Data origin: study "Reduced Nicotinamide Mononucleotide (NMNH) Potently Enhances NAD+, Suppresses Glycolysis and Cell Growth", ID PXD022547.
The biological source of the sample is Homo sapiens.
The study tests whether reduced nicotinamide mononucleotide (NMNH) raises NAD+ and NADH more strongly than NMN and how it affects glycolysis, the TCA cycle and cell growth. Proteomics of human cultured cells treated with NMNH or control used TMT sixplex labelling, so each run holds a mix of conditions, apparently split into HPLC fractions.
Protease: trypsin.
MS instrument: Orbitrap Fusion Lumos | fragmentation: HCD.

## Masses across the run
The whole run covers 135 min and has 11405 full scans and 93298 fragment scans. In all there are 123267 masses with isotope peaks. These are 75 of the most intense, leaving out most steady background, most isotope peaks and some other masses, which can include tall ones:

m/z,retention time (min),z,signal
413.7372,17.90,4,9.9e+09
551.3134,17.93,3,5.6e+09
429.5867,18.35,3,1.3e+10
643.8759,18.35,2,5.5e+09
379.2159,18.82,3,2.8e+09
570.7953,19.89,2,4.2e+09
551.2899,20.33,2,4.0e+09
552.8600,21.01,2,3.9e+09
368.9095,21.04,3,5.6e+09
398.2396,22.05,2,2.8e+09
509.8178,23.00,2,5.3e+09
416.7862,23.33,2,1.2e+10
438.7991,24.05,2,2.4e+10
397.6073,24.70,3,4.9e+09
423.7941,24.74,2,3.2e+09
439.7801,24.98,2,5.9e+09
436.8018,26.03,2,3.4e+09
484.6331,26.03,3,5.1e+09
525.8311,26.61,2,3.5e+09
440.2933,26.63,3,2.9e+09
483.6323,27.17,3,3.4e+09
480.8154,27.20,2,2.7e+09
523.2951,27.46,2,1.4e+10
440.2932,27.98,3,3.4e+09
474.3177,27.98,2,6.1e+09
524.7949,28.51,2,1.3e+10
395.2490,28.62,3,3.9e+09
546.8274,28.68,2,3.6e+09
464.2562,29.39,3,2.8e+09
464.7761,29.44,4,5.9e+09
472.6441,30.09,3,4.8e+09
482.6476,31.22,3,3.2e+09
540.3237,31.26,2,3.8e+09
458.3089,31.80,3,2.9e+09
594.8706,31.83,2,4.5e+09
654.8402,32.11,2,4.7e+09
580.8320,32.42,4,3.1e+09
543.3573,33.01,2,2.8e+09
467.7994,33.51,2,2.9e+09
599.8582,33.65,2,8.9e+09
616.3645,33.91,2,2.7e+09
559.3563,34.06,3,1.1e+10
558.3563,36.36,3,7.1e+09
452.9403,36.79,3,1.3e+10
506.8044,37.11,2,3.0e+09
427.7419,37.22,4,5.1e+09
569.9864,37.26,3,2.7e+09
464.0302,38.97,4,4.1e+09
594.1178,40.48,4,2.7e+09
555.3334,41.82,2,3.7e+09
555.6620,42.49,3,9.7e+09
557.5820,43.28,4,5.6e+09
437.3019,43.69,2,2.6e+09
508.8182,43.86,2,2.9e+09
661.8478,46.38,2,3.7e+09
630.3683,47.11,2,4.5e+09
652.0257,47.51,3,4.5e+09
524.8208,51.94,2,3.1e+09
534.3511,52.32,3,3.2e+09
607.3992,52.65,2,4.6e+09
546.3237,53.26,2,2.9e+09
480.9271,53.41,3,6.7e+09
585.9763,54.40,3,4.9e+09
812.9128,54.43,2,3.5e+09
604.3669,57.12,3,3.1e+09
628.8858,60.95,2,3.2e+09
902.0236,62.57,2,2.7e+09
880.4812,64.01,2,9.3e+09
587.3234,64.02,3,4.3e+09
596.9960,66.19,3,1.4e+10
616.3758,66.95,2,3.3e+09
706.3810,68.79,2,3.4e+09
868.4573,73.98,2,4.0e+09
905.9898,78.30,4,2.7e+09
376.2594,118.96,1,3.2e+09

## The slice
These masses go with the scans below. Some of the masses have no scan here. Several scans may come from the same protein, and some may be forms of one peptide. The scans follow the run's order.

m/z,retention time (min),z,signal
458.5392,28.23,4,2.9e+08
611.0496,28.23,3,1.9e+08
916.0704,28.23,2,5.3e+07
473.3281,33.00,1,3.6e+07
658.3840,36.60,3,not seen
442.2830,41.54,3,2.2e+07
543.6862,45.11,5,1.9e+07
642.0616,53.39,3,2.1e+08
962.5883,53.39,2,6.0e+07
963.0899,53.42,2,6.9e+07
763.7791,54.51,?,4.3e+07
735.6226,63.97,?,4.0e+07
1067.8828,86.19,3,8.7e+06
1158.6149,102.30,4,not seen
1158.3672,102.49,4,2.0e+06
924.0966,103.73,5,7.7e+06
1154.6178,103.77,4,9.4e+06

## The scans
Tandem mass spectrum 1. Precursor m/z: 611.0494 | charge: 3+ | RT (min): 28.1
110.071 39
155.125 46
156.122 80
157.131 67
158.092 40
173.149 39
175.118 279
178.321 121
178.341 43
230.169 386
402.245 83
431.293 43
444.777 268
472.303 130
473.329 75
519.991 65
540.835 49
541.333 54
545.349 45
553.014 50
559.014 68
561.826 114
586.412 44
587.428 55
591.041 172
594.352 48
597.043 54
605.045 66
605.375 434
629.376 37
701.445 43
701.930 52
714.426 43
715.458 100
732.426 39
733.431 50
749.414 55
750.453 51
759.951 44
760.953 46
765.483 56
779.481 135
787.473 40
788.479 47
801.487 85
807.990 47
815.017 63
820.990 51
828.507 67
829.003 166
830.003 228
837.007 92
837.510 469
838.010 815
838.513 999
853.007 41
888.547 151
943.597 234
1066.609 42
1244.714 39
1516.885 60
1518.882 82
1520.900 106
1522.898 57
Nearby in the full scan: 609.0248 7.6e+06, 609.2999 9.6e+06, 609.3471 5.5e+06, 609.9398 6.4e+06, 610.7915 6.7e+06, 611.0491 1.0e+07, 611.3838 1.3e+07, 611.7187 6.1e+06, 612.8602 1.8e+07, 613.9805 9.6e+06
Peak annotations: y1 = 175.12 | y3 = 402.25 | y5 = 888.55 | y5^2 = 444.78 | y8 = 1244.71 | b1 = 587.43 | b4 = 943.60 | b4^2 = 472.30 | b6^2 = 715.46 | b7^2 = 779.48 | y1-NH3 = 158.09 | p-H2O^3 = 605.05 | p-NH3^3 = 605.38 | whole tag = 230.17
Sequence: [+229.1629]-K[+229.1629]QLDK[+229.1629]EQVR - 99%
Source protein: Ribosomal L1 domain-containing protein 1 (RSL1D1, O76021)

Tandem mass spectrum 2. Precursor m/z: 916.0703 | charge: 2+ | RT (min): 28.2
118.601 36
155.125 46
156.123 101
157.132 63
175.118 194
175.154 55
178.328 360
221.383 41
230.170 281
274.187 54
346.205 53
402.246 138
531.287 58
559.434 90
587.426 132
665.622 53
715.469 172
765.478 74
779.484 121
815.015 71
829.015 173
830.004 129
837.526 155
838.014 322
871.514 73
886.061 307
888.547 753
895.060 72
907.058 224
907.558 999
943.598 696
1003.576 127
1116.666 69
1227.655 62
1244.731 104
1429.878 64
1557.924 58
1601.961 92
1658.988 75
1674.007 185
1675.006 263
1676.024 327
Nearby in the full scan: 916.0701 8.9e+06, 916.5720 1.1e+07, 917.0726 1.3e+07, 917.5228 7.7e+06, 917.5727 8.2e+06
Same neutral mass as scan 1, in a different charge state and at about the same time. The peaks in common include that scan's b1, b4, b7^2, y1, y3, y5 and y8.
Peak annotations: y1 = 175.12 | y2 = 274.19 | y3 = 402.25 | y4 = 531.29 | y5 = 888.55 | y6 = 1003.58 | y7 = 1116.67 | y8 = 1244.73 | b1 = 587.43 | b4 = 943.60 | b6 = 1429.88 | b7^2 = 779.48 | b8^2 = 829.02 | y5-NH3 = 871.51 | a1 = 559.43 | p-H2O^2 = 907.06 | p-NH3^2 = 907.56 | whole tag = 230.17
Sequence: [+229.1629]-K[+229.1629]QLDK[+229.1629]EQVR - 99%
Source protein: Ribosomal L1 domain-containing protein 1 (RSL1D1, O76021)

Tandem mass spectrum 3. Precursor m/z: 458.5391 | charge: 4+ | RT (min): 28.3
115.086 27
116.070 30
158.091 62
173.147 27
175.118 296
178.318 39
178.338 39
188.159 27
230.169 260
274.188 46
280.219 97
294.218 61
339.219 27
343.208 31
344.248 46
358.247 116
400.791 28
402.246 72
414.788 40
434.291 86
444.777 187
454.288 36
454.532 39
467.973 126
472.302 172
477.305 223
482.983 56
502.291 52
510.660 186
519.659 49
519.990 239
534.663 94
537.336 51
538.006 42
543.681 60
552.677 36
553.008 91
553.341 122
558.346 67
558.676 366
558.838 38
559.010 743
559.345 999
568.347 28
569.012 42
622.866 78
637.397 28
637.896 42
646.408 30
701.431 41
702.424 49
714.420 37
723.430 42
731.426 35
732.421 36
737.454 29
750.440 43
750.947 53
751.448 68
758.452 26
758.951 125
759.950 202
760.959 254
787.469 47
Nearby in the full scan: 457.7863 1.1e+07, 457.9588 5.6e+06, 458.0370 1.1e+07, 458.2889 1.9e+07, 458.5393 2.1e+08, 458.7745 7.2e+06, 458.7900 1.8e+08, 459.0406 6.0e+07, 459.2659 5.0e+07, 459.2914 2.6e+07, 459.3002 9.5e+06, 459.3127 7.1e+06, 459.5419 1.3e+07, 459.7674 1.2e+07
The same neutral mass as scan 1, at another charge and at about the same time. The peaks in common include that scan's b4^2, y1, y3 and y5^2.
Peak annotations: y1 = 175.12 | y2 = 274.19 | y3 = 402.25 | y5^2 = 444.78 | y6^2 = 502.29 | y7^2 = 558.84 | y8^2 = 622.87 | b1^2 = 294.22 | b2^2 = 358.25 | b3^2 = 414.79 | b4^2 = 472.30 | b5^3 = 434.29 | b6^3 = 477.31 | b7^3 = 519.99 | y1-NH3 = 158.09 | p-NH3^4 = 454.29 | whole tag = 230.17
Sequence: [+229.1629]-K[+229.1629]QLDK[+229.1629]EQVR - 99%
Source protein: Ribosomal L1 domain-containing protein 1 (RSL1D1, O76021)

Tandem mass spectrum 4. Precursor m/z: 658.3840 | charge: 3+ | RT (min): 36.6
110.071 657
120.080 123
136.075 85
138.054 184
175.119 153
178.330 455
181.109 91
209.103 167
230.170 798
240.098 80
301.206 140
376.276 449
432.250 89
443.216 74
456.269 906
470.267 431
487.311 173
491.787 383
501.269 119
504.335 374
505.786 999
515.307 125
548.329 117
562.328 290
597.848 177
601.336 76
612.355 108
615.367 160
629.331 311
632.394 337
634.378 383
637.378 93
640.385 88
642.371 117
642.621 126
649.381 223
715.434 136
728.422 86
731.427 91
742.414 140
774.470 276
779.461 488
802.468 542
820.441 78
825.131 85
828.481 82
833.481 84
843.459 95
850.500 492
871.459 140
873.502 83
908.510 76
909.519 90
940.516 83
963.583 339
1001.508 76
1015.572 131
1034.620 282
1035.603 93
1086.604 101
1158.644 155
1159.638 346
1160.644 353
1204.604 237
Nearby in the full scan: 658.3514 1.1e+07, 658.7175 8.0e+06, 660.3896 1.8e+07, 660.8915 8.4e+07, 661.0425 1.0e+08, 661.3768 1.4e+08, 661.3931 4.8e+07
Peak annotations: y1 = 376.28 | y2 = 504.34 | y3 = 632.39 | y4 = 779.46 | y5 = 850.50 | y6 = 963.58 | y7 = 1034.62 | b3 = 634.38 | b4 = 731.43 | b5 = 802.47 | b6^2 = 470.27 | b7^2 = 505.79 | b8^2 = 562.33 | b9^2 = 597.85 | y2-NH3 = 487.31 | y3-NH3 = 615.37 | y5-NH3 = 833.48 | a5 = 774.47 | internal AH-CO = 181.11 | internal AH = 209.10 | imm(H) = 110.07 | imm(F) = 120.08 | whole tag = 230.17
Sequence: FK[+229.1629]EPAHALAFQQK[+229.1629] - 98%
Source protein: RNA-binding protein 33 (RBM33, Q96EV2)

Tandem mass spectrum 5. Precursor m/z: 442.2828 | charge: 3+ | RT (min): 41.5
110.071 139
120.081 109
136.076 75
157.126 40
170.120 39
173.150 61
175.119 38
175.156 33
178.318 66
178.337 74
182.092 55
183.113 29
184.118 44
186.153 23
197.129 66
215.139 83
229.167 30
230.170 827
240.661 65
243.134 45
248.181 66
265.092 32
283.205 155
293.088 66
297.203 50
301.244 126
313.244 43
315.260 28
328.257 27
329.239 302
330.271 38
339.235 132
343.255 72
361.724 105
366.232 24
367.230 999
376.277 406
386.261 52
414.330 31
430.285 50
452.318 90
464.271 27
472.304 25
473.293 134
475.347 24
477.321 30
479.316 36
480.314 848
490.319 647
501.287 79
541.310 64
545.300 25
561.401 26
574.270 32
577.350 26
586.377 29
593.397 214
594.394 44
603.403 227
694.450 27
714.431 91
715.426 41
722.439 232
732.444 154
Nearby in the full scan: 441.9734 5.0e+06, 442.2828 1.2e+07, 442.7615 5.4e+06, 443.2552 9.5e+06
Peak annotations: y1 = 376.28 | y2 = 490.32 | y3 = 603.40 | y4 = 732.44 | b1 = 367.23 | b1^2 = 184.12 | b2 = 480.31 | b2^2 = 240.66 | b3 = 593.40 | b3^2 = 297.20 | b4 = 722.44 | b4^2 = 361.72 | y2-NH3 = 473.29 | y3-NH3 = 586.38 | y4-H2O = 714.43 | y4-NH3 = 715.43 | a1 = 339.24 | a2 = 452.32 | a4 = 694.45 | internal LE-CO = 215.14 | internal LE = 243.13 | imm(H) = 110.07 | whole tag = 230.17
Sequence: [+229.1629]-HLLELNK[+229.1629] - 99%
Source protein: Centromere protein H (CENPH, Q9H3R5)

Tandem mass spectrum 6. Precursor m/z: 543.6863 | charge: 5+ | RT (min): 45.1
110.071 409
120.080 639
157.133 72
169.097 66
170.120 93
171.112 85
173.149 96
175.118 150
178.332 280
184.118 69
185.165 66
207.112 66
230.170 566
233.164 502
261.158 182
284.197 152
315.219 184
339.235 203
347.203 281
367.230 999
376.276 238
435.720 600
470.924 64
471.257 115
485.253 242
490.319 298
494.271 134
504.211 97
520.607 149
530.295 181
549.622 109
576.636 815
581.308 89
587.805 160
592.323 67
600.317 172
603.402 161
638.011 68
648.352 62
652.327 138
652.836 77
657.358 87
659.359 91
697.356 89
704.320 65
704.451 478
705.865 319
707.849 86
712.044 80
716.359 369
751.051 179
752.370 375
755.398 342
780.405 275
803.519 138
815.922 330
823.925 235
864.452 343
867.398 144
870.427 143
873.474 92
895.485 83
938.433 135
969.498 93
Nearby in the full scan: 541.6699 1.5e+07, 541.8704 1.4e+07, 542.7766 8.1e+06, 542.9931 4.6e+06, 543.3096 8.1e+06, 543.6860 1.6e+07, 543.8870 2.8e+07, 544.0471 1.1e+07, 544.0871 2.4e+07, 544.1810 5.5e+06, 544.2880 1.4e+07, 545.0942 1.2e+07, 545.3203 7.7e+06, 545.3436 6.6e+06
Peak annotations: y1 = 175.12 | y3 = 347.20 | y4 = 494.27 | y5 = 581.31 | y7 = 752.37 | y8 = 867.40 | y9 = 938.43 | y11^2 = 705.87 | y13^2 = 823.93 | y13^3 = 549.62 | y14^2 = 873.47 | y19^3 = 751.05 | b1 = 367.23 | b1^2 = 184.12 | b3^2 = 261.16 | b5 = 755.40 | b6 = 870.43 | b6^2 = 435.72 | b7 = 969.50 | b7^2 = 485.25 | b16^3 = 712.04 | y11-NH3^2 = 697.36 | y14-H2O^2 = 864.45 | a1 = 339.24 | internal PGSFD = 504.21 | internal K[+229.1629]DAN[+0.9840] = 659.36 | imm(H) = 110.07 | imm(F) = 120.08 | whole tag = 230.17
Sequence: [+229.1629]-HPGSFDVVHVK[+229.1629]DAN[+0.9840]GNSFATR - 99%
Source protein: Small ribosomal subunit protein eS4, X isoform (RPS4X, P62701) (or a close relative)

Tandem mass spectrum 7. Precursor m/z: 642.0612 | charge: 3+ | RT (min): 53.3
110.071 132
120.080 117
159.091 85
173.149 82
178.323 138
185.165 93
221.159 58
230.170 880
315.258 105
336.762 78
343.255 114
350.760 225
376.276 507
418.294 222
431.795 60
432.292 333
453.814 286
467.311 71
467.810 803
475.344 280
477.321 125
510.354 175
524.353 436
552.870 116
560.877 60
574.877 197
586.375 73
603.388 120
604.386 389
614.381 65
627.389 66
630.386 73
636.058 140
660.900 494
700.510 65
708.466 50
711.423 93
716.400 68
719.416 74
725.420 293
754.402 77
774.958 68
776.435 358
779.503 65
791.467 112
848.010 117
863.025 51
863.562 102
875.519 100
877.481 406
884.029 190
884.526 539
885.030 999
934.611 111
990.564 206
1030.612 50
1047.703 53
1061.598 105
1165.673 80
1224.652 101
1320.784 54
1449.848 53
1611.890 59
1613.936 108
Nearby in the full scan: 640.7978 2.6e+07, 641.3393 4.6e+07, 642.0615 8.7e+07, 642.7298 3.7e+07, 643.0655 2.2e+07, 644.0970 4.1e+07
Peak annotations: y1 = 376.28 | y2 = 475.34 | y3 = 604.39 | y4 = 719.42 | y5 = 776.44 | y6 = 877.48 | y7 = 990.56 | y8 = 1061.60 | y9 = 1224.65 | y10^2 = 791.47 | b1 = 343.26 | b2 = 700.51 | b2^2 = 350.76 | b3^2 = 432.29 | b4 = 934.61 | b4^2 = 467.81 | b5 = 1047.70 | b5^2 = 524.35 | b6^2 = 574.88 | b7^2 = 603.39 | b8 = 1320.78 | b8^2 = 660.90 | b9 = 1449.85 | b9^2 = 725.42 | b10^2 = 774.96 | y3-H2O = 586.38 | a1 = 315.26 | p-H2O^3 = 636.06 | whole tag = 230.17
Sequence: [+229.1629]-LK[+229.1629]YALTGDEVK[+229.1629] - 99%
Source protein: Small ribosomal subunit protein eS4, X isoform (RPS4X, P62701) (or a close relative)

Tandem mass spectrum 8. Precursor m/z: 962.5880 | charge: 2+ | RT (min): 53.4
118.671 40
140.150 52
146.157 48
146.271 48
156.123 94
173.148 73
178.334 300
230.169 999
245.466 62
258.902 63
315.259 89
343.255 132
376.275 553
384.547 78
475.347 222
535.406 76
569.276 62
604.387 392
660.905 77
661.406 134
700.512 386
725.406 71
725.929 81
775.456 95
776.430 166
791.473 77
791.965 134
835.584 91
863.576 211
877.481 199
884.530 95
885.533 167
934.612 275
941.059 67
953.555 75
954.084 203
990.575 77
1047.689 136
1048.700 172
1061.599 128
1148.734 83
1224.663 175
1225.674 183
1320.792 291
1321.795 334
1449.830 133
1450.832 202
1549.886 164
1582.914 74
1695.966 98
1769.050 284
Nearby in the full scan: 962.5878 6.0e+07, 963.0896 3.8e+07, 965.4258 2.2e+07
The same neutral mass as scan 7, in a different charge state and at about the same time. Recurring here: scan 7's y2, y3, y5, y6, y7, y8, y9 and y10^2.
Peak annotations: y1 = 376.28 | y2 = 475.35 | y3 = 604.39 | y5 = 776.43 | y6 = 877.48 | y7 = 990.58 | y8 = 1061.60 | y9 = 1224.66 | y10^2 = 791.47 | b1 = 343.26 | b2 = 700.51 | b3 = 863.58 | b4 = 934.61 | b5 = 1047.69 | b6 = 1148.73 | b8 = 1320.79 | b8^2 = 660.91 | b9 = 1449.83 | a1 = 315.26 | a3 = 835.58 | p-NH3^2 = 954.08 | whole tag = 230.17 | b5 M+1 = 1048.70 | y9 M+1 = 1225.67 | b8 M+1 = 1321.80 | b9 M+1 = 1450.83
Sequence: [+229.1629]-LK[+229.1629]YALTGDEVK[+229.1629] - 99%
Source protein: Small ribosomal subunit protein eS4, X isoform (RPS4X, P62701) (or a close relative)

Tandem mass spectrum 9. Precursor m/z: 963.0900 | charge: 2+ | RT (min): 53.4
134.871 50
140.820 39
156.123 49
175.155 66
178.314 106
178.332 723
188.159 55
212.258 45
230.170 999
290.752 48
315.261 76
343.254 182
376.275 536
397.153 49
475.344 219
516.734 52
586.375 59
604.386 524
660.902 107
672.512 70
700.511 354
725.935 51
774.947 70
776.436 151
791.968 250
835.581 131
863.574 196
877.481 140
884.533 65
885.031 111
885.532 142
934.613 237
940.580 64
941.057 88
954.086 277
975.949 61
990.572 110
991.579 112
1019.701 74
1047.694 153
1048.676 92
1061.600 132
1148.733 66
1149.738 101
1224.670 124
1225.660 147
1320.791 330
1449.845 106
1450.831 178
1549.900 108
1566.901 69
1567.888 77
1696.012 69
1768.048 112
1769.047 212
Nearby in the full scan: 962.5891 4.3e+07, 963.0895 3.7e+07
Peak annotations: y1 = 376.28 | y2 = 475.34 | y3 = 604.39 | y5 = 776.44 | y6 = 877.48 | y7 = 990.57 | y8 = 1061.60 | y9 = 1224.67 | b1 = 343.25 | b2 = 700.51 | b3 = 863.57 | b4 = 934.61 | b5 = 1047.69 | b6 = 1148.73 | b8 = 1320.79 | b8^2 = 660.90 | b9 = 1449.85 | y3-H2O = 586.38 | a1 = 315.26 | a2 = 672.51 | a3 = 835.58 | a5 = 1019.70 | whole tag = 230.17 | y7 M+1 = 991.58 | b6 M+1 = 1149.74
Sequence: [+229.1629]-LK[+229.1629]YALTGDEVK[+229.1629] at M+1 - 99%
Source protein: Small ribosomal subunit protein eS4, X isoform (RPS4X, P62701) (or a close relative)

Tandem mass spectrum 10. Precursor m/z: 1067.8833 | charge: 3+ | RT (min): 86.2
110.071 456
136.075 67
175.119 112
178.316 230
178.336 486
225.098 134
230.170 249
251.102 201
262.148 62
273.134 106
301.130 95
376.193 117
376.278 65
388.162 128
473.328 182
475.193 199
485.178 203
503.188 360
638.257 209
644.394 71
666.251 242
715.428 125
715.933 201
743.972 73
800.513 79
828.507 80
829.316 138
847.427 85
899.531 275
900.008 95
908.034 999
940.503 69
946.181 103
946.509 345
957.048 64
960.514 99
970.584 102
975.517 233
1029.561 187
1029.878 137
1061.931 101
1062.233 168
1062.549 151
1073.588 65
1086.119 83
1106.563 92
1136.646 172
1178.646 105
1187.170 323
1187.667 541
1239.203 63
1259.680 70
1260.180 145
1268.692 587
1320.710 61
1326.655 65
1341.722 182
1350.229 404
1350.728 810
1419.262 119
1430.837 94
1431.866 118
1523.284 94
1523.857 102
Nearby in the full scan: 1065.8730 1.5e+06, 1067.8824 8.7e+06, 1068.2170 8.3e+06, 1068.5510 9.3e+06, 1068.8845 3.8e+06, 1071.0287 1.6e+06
Peak annotations: y1 = 175.12 | y2 = 262.15 | y3 = 376.19 | y8 = 847.43 | y9 = 960.51 | y10 = 1073.59 | y11 = 1430.84 | y11^2 = 715.93 | y14^2 = 908.03 | y16^2 = 1029.56 | y17^2 = 1086.12 | y18^2 = 1136.65 | y19^2 = 1187.17 | y20^2 = 1268.69 | y21^2 = 1350.23 | y22^3 = 946.18 | b4 = 503.19 | b5 = 666.25 | b6 = 829.32 | y14-NH3^2 = 899.53 | y15-NH3^2 = 957.05 | y19-NH3^2 = 1178.65 | y20-H2O^2 = 1259.68 | y20-NH3^2 = 1260.18 | y21-NH3^2 = 1341.72 | b4-H2O = 485.18 | a2 = 251.10 | a4 = 475.19 | a5 = 638.26 | internal SH = 225.10 | internal HY-CO = 273.13 | internal HY = 301.13 | internal YSH = 388.16 | imm(H) = 110.07 | imm(Y) = 136.08 | whole tag = 230.17 | y19^2 M+1 = 1187.67 | y21^2 M+1 = 1350.73
Sequence: DYSHYYTTIQDLRDK[+229.1629]ILGATIENSR - 99%
Source protein: Keratin, type I cytoskeletal 19 (KRT19, P08727) (or a close relative)

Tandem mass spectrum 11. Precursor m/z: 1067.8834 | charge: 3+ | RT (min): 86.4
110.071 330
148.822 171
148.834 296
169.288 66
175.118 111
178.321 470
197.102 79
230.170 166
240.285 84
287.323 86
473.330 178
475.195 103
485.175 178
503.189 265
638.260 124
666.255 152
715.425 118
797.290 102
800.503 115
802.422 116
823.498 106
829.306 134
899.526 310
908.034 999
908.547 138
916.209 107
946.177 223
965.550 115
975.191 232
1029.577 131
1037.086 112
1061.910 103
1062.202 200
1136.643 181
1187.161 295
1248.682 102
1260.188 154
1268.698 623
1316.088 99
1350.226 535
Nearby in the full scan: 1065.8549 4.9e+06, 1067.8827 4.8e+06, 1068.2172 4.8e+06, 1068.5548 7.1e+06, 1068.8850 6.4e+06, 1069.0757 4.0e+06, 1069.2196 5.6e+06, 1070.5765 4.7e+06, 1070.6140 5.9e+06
The same precursor as scan 10 and at about the same time. Recurring here: that scan's y1, y14^2, y16^2, y18^2, y19^2, y20^2, y21^2 and y22^3.
Peak annotations: y1 = 175.12 | y14^2 = 908.03 | y15^2 = 965.55 | y16^2 = 1029.58 | y18^2 = 1136.64 | y19^2 = 1187.16 | y20^2 = 1268.70 | y21^2 = 1350.23 | y22^3 = 946.18 | y23^3 = 975.19 | b4 = 503.19 | b5 = 666.26 | b6 = 829.31 | y14-NH3^2 = 899.53 | y20-NH3^2 = 1260.19 | b4-H2O = 485.18 | a4 = 475.20 | a5 = 638.26 | p-NH3^3 = 1062.20 | imm(H) = 110.07 | whole tag = 230.17
Sequence: DYSHYYTTIQDLRDK[+229.1629]ILGATIENSR - 90%
Source protein: Keratin, type I cytoskeletal 19 (KRT19, P08727) (or a close relative)

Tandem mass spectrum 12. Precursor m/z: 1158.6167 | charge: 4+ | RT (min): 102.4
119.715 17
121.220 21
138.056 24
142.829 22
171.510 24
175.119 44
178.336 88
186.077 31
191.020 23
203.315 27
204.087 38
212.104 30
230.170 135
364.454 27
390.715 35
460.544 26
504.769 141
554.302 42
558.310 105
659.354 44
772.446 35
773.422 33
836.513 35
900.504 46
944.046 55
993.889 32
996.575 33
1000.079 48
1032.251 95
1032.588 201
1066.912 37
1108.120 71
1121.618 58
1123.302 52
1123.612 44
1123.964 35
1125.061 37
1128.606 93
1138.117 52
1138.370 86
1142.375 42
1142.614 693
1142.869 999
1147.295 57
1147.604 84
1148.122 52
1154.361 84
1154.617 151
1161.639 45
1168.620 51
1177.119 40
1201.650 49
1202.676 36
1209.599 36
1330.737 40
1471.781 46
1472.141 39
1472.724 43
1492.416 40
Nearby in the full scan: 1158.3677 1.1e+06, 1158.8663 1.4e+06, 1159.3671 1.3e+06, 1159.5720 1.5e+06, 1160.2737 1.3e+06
Peak annotations: y1 = 175.12 | b3 = 558.31 | b4 = 659.35 | b5 = 772.45 | b6 = 900.50 | b8 = 1128.61 | b11 = 1471.78 | b14^2 = 1000.08 | b16^2 = 1108.12 | b20^3 = 993.89 | b21^3 = 1032.25 | y15-CH4SO = 1472.72 | b7-NH3 = 996.58 | p-CH4SO^4 = 1142.38 | whole tag = 230.17 | b21^3 M+1 = 1032.59
Sequence: [+229.1629]-VNDTIQIDLETGK[+229.1629]ITDFIK[+229.1629]FDTGNLC[+57.0215]M[+15.9949]VTGGANLGR at M+1 - 90%
Source protein: Small ribosomal subunit protein eS4, X isoform (RPS4X, P62701)

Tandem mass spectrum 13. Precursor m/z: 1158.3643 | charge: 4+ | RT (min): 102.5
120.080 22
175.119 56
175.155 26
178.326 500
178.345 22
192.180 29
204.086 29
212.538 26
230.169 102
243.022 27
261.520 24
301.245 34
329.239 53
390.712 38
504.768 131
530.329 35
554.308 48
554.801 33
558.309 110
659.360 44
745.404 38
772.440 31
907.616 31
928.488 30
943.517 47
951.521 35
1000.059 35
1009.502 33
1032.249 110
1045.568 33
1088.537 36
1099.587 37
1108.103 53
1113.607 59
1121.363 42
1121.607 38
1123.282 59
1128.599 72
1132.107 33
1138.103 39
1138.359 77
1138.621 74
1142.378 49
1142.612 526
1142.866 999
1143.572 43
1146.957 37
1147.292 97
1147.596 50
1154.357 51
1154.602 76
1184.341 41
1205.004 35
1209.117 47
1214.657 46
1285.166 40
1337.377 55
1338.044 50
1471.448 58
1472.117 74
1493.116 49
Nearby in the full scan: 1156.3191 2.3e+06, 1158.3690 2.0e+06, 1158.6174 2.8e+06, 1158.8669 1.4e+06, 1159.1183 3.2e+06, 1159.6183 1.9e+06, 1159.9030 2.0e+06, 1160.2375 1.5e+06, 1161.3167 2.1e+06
Peak annotations: y1 = 175.12 | y8 = 745.40 | b1 = 329.24 | b3 = 558.31 | b4 = 659.36 | b5 = 772.44 | b8 = 1128.60 | b13^2 = 943.52 | b14^2 = 1000.06 | b16^2 = 1108.10 | b21^3 = 1032.25 | b16-NH3^2 = 1099.59 | a1 = 301.25 | imm(F) = 120.08 | whole tag = 230.17
Sequence: [+229.1629]-VNDTIQIDLETGK[+229.1629]ITDFIK[+229.1629]FDTGNLC[+57.0215]M[+15.9949]VTGGANLGR - 90%
Source protein: Small ribosomal subunit protein eS4, X isoform (RPS4X, P62701)

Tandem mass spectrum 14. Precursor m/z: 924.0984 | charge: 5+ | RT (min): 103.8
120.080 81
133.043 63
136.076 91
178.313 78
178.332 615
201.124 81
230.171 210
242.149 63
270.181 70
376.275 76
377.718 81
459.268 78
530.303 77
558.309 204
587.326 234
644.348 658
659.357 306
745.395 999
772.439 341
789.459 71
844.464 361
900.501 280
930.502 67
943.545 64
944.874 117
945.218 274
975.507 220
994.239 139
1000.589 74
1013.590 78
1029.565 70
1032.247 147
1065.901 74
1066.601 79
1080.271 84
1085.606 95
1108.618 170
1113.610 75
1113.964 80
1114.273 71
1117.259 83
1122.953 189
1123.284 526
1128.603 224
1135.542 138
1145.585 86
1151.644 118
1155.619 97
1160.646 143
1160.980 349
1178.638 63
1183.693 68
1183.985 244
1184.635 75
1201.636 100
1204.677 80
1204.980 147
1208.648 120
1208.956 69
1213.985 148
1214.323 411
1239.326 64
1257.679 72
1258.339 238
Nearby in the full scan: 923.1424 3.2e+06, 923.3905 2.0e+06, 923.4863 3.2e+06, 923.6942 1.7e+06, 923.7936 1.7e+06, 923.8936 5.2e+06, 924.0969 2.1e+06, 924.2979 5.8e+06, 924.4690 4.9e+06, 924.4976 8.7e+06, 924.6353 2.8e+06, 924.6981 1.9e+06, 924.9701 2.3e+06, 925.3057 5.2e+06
Peak annotations: y4 = 459.27 | y5 = 530.30 | y6 = 587.33 | y7 = 644.35 | y8 = 745.40 | y9 = 844.46 | y10 = 975.51 | y11 = 1135.54 | y24^3 = 1029.57 | b3 = 558.31 | b4 = 659.36 | b5 = 772.44 | b6 = 900.50 | b7 = 1013.59 | b8 = 1128.60 | b13^2 = 943.55 | b19^3 = 944.87 | b21^3 = 1032.25 | b24^3 = 1122.95 | b25^3 = 1160.65 | b26^3 = 1213.99 | b27^3 = 1257.68 | internal VT = 201.12 | internal IQ = 242.15 | imm(F) = 120.08 | imm(C(cam)) = 133.04 | whole tag = 230.17 | b24^3 M+1 = 1123.28 | b25^3 M+1 = 1160.98 | b26^3 M+1 = 1214.32
Sequence: [+229.1629]-VNDTIQIDLETGK[+229.1629]ITDFIK[+229.1629]FDTGNLC[+57.0215]MVTGGANLGR at M+2 - 98%
Source protein: Small ribosomal subunit protein eS4, X isoform (RPS4X, P62701)

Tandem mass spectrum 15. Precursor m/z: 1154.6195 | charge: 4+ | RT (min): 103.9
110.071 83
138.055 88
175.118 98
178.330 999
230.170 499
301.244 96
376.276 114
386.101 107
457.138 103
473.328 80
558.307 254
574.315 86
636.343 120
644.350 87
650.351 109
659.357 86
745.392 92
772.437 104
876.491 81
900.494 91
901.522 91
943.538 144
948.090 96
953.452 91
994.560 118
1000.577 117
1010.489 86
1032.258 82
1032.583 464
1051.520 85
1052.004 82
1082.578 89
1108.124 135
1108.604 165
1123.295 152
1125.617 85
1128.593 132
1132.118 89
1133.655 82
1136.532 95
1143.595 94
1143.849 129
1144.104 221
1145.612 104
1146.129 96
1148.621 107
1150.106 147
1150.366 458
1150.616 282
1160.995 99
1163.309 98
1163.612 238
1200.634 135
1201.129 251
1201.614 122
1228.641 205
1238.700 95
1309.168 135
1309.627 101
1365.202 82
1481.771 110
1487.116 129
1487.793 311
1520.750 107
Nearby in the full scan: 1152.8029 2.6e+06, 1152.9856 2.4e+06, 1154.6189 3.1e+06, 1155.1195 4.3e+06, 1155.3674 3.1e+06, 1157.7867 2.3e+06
Peak annotations: y1 = 175.12 | y7 = 644.35 | y8 = 745.39 | y15 = 1520.75 | y20^2 = 1200.63 | y23^2 = 1365.20 | b3 = 558.31 | b4 = 659.36 | b5 = 772.44 | b6 = 900.49 | b8 = 1128.59 | b13^2 = 943.54 | b16^2 = 1108.12 | b21^3 = 1032.26 | a1 = 301.24 | p-NH3^4 = 1150.11 | whole tag = 230.17 | p-NH3^4 M+1 = 1150.37 | p-NH3^4 M+2 = 1150.62 | y20^2 M+1 = 1201.13
Sequence: [+229.1629]-VNDTIQIDLETGK[+229.1629]ITDFIK[+229.1629]FDTGNLC[+57.0215]MVTGGANLGR at M+1 - 90%
Source protein: Small ribosomal subunit protein eS4, X isoform (RPS4X, P62701)

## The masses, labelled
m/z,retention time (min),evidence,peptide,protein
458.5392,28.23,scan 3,[+229.1629]-K[+229.1629]QLDK[+229.1629]EQVR,RSL1D1
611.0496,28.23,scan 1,[+229.1629]-K[+229.1629]QLDK[+229.1629]EQVR,RSL1D1
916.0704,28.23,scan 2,[+229.1629]-K[+229.1629]QLDK[+229.1629]EQVR,RSL1D1
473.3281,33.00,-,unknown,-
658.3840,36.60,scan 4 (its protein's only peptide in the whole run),FK[+229.1629]EPAHALAFQQK[+229.1629],RBM33 (rests on one peptide)
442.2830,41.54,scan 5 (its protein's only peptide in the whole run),[+229.1629]-HLLELNK[+229.1629],CENPH (rests on one peptide)
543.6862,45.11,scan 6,[+229.1629]-HPGSFDVVHVK[+229.1629]DAN[+0.9840]GNSFATR,RPS4X (or a close relative)
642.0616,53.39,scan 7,[+229.1629]-LK[+229.1629]YALTGDEVK[+229.1629],RPS4X (or a close relative)
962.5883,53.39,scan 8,[+229.1629]-LK[+229.1629]YALTGDEVK[+229.1629],RPS4X (or a close relative)
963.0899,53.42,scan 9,[+229.1629]-LK[+229.1629]YALTGDEVK[+229.1629] at M+1,RPS4X (or a close relative)
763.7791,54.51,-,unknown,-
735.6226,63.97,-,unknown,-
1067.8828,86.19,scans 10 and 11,DYSHYYTTIQDLRDK[+229.1629]ILGATIENSR,KRT19 (or a close relative)
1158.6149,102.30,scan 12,[+229.1629]-VNDTIQIDLETGK[+229.1629]ITDFIK[+229.1629]FDTGNLC[+57.0215]M[+15.9949]VTGGANLGR at M+1,RPS4X
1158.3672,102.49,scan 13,[+229.1629]-VNDTIQIDLETGK[+229.1629]ITDFIK[+229.1629]FDTGNLC[+57.0215]M[+15.9949]VTGGANLGR,RPS4X
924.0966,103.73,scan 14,[+229.1629]-VNDTIQIDLETGK[+229.1629]ITDFIK[+229.1629]FDTGNLC[+57.0215]MVTGGANLGR at M+2,RPS4X
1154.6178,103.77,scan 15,[+229.1629]-VNDTIQIDLETGK[+229.1629]ITDFIK[+229.1629]FDTGNLC[+57.0215]MVTGGANLGR at M+1,RPS4X

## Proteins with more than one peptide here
- Scans 6, 7, 8, 9, 12, 13, 14 and 15: 3 peptides of Small ribosomal subunit protein eS4, X isoform (RPS4X, P62701). These scans cover residues 52-62, 156-191 and 201-221 of its 263 residues. 2 of the peptides could also come from a close relative.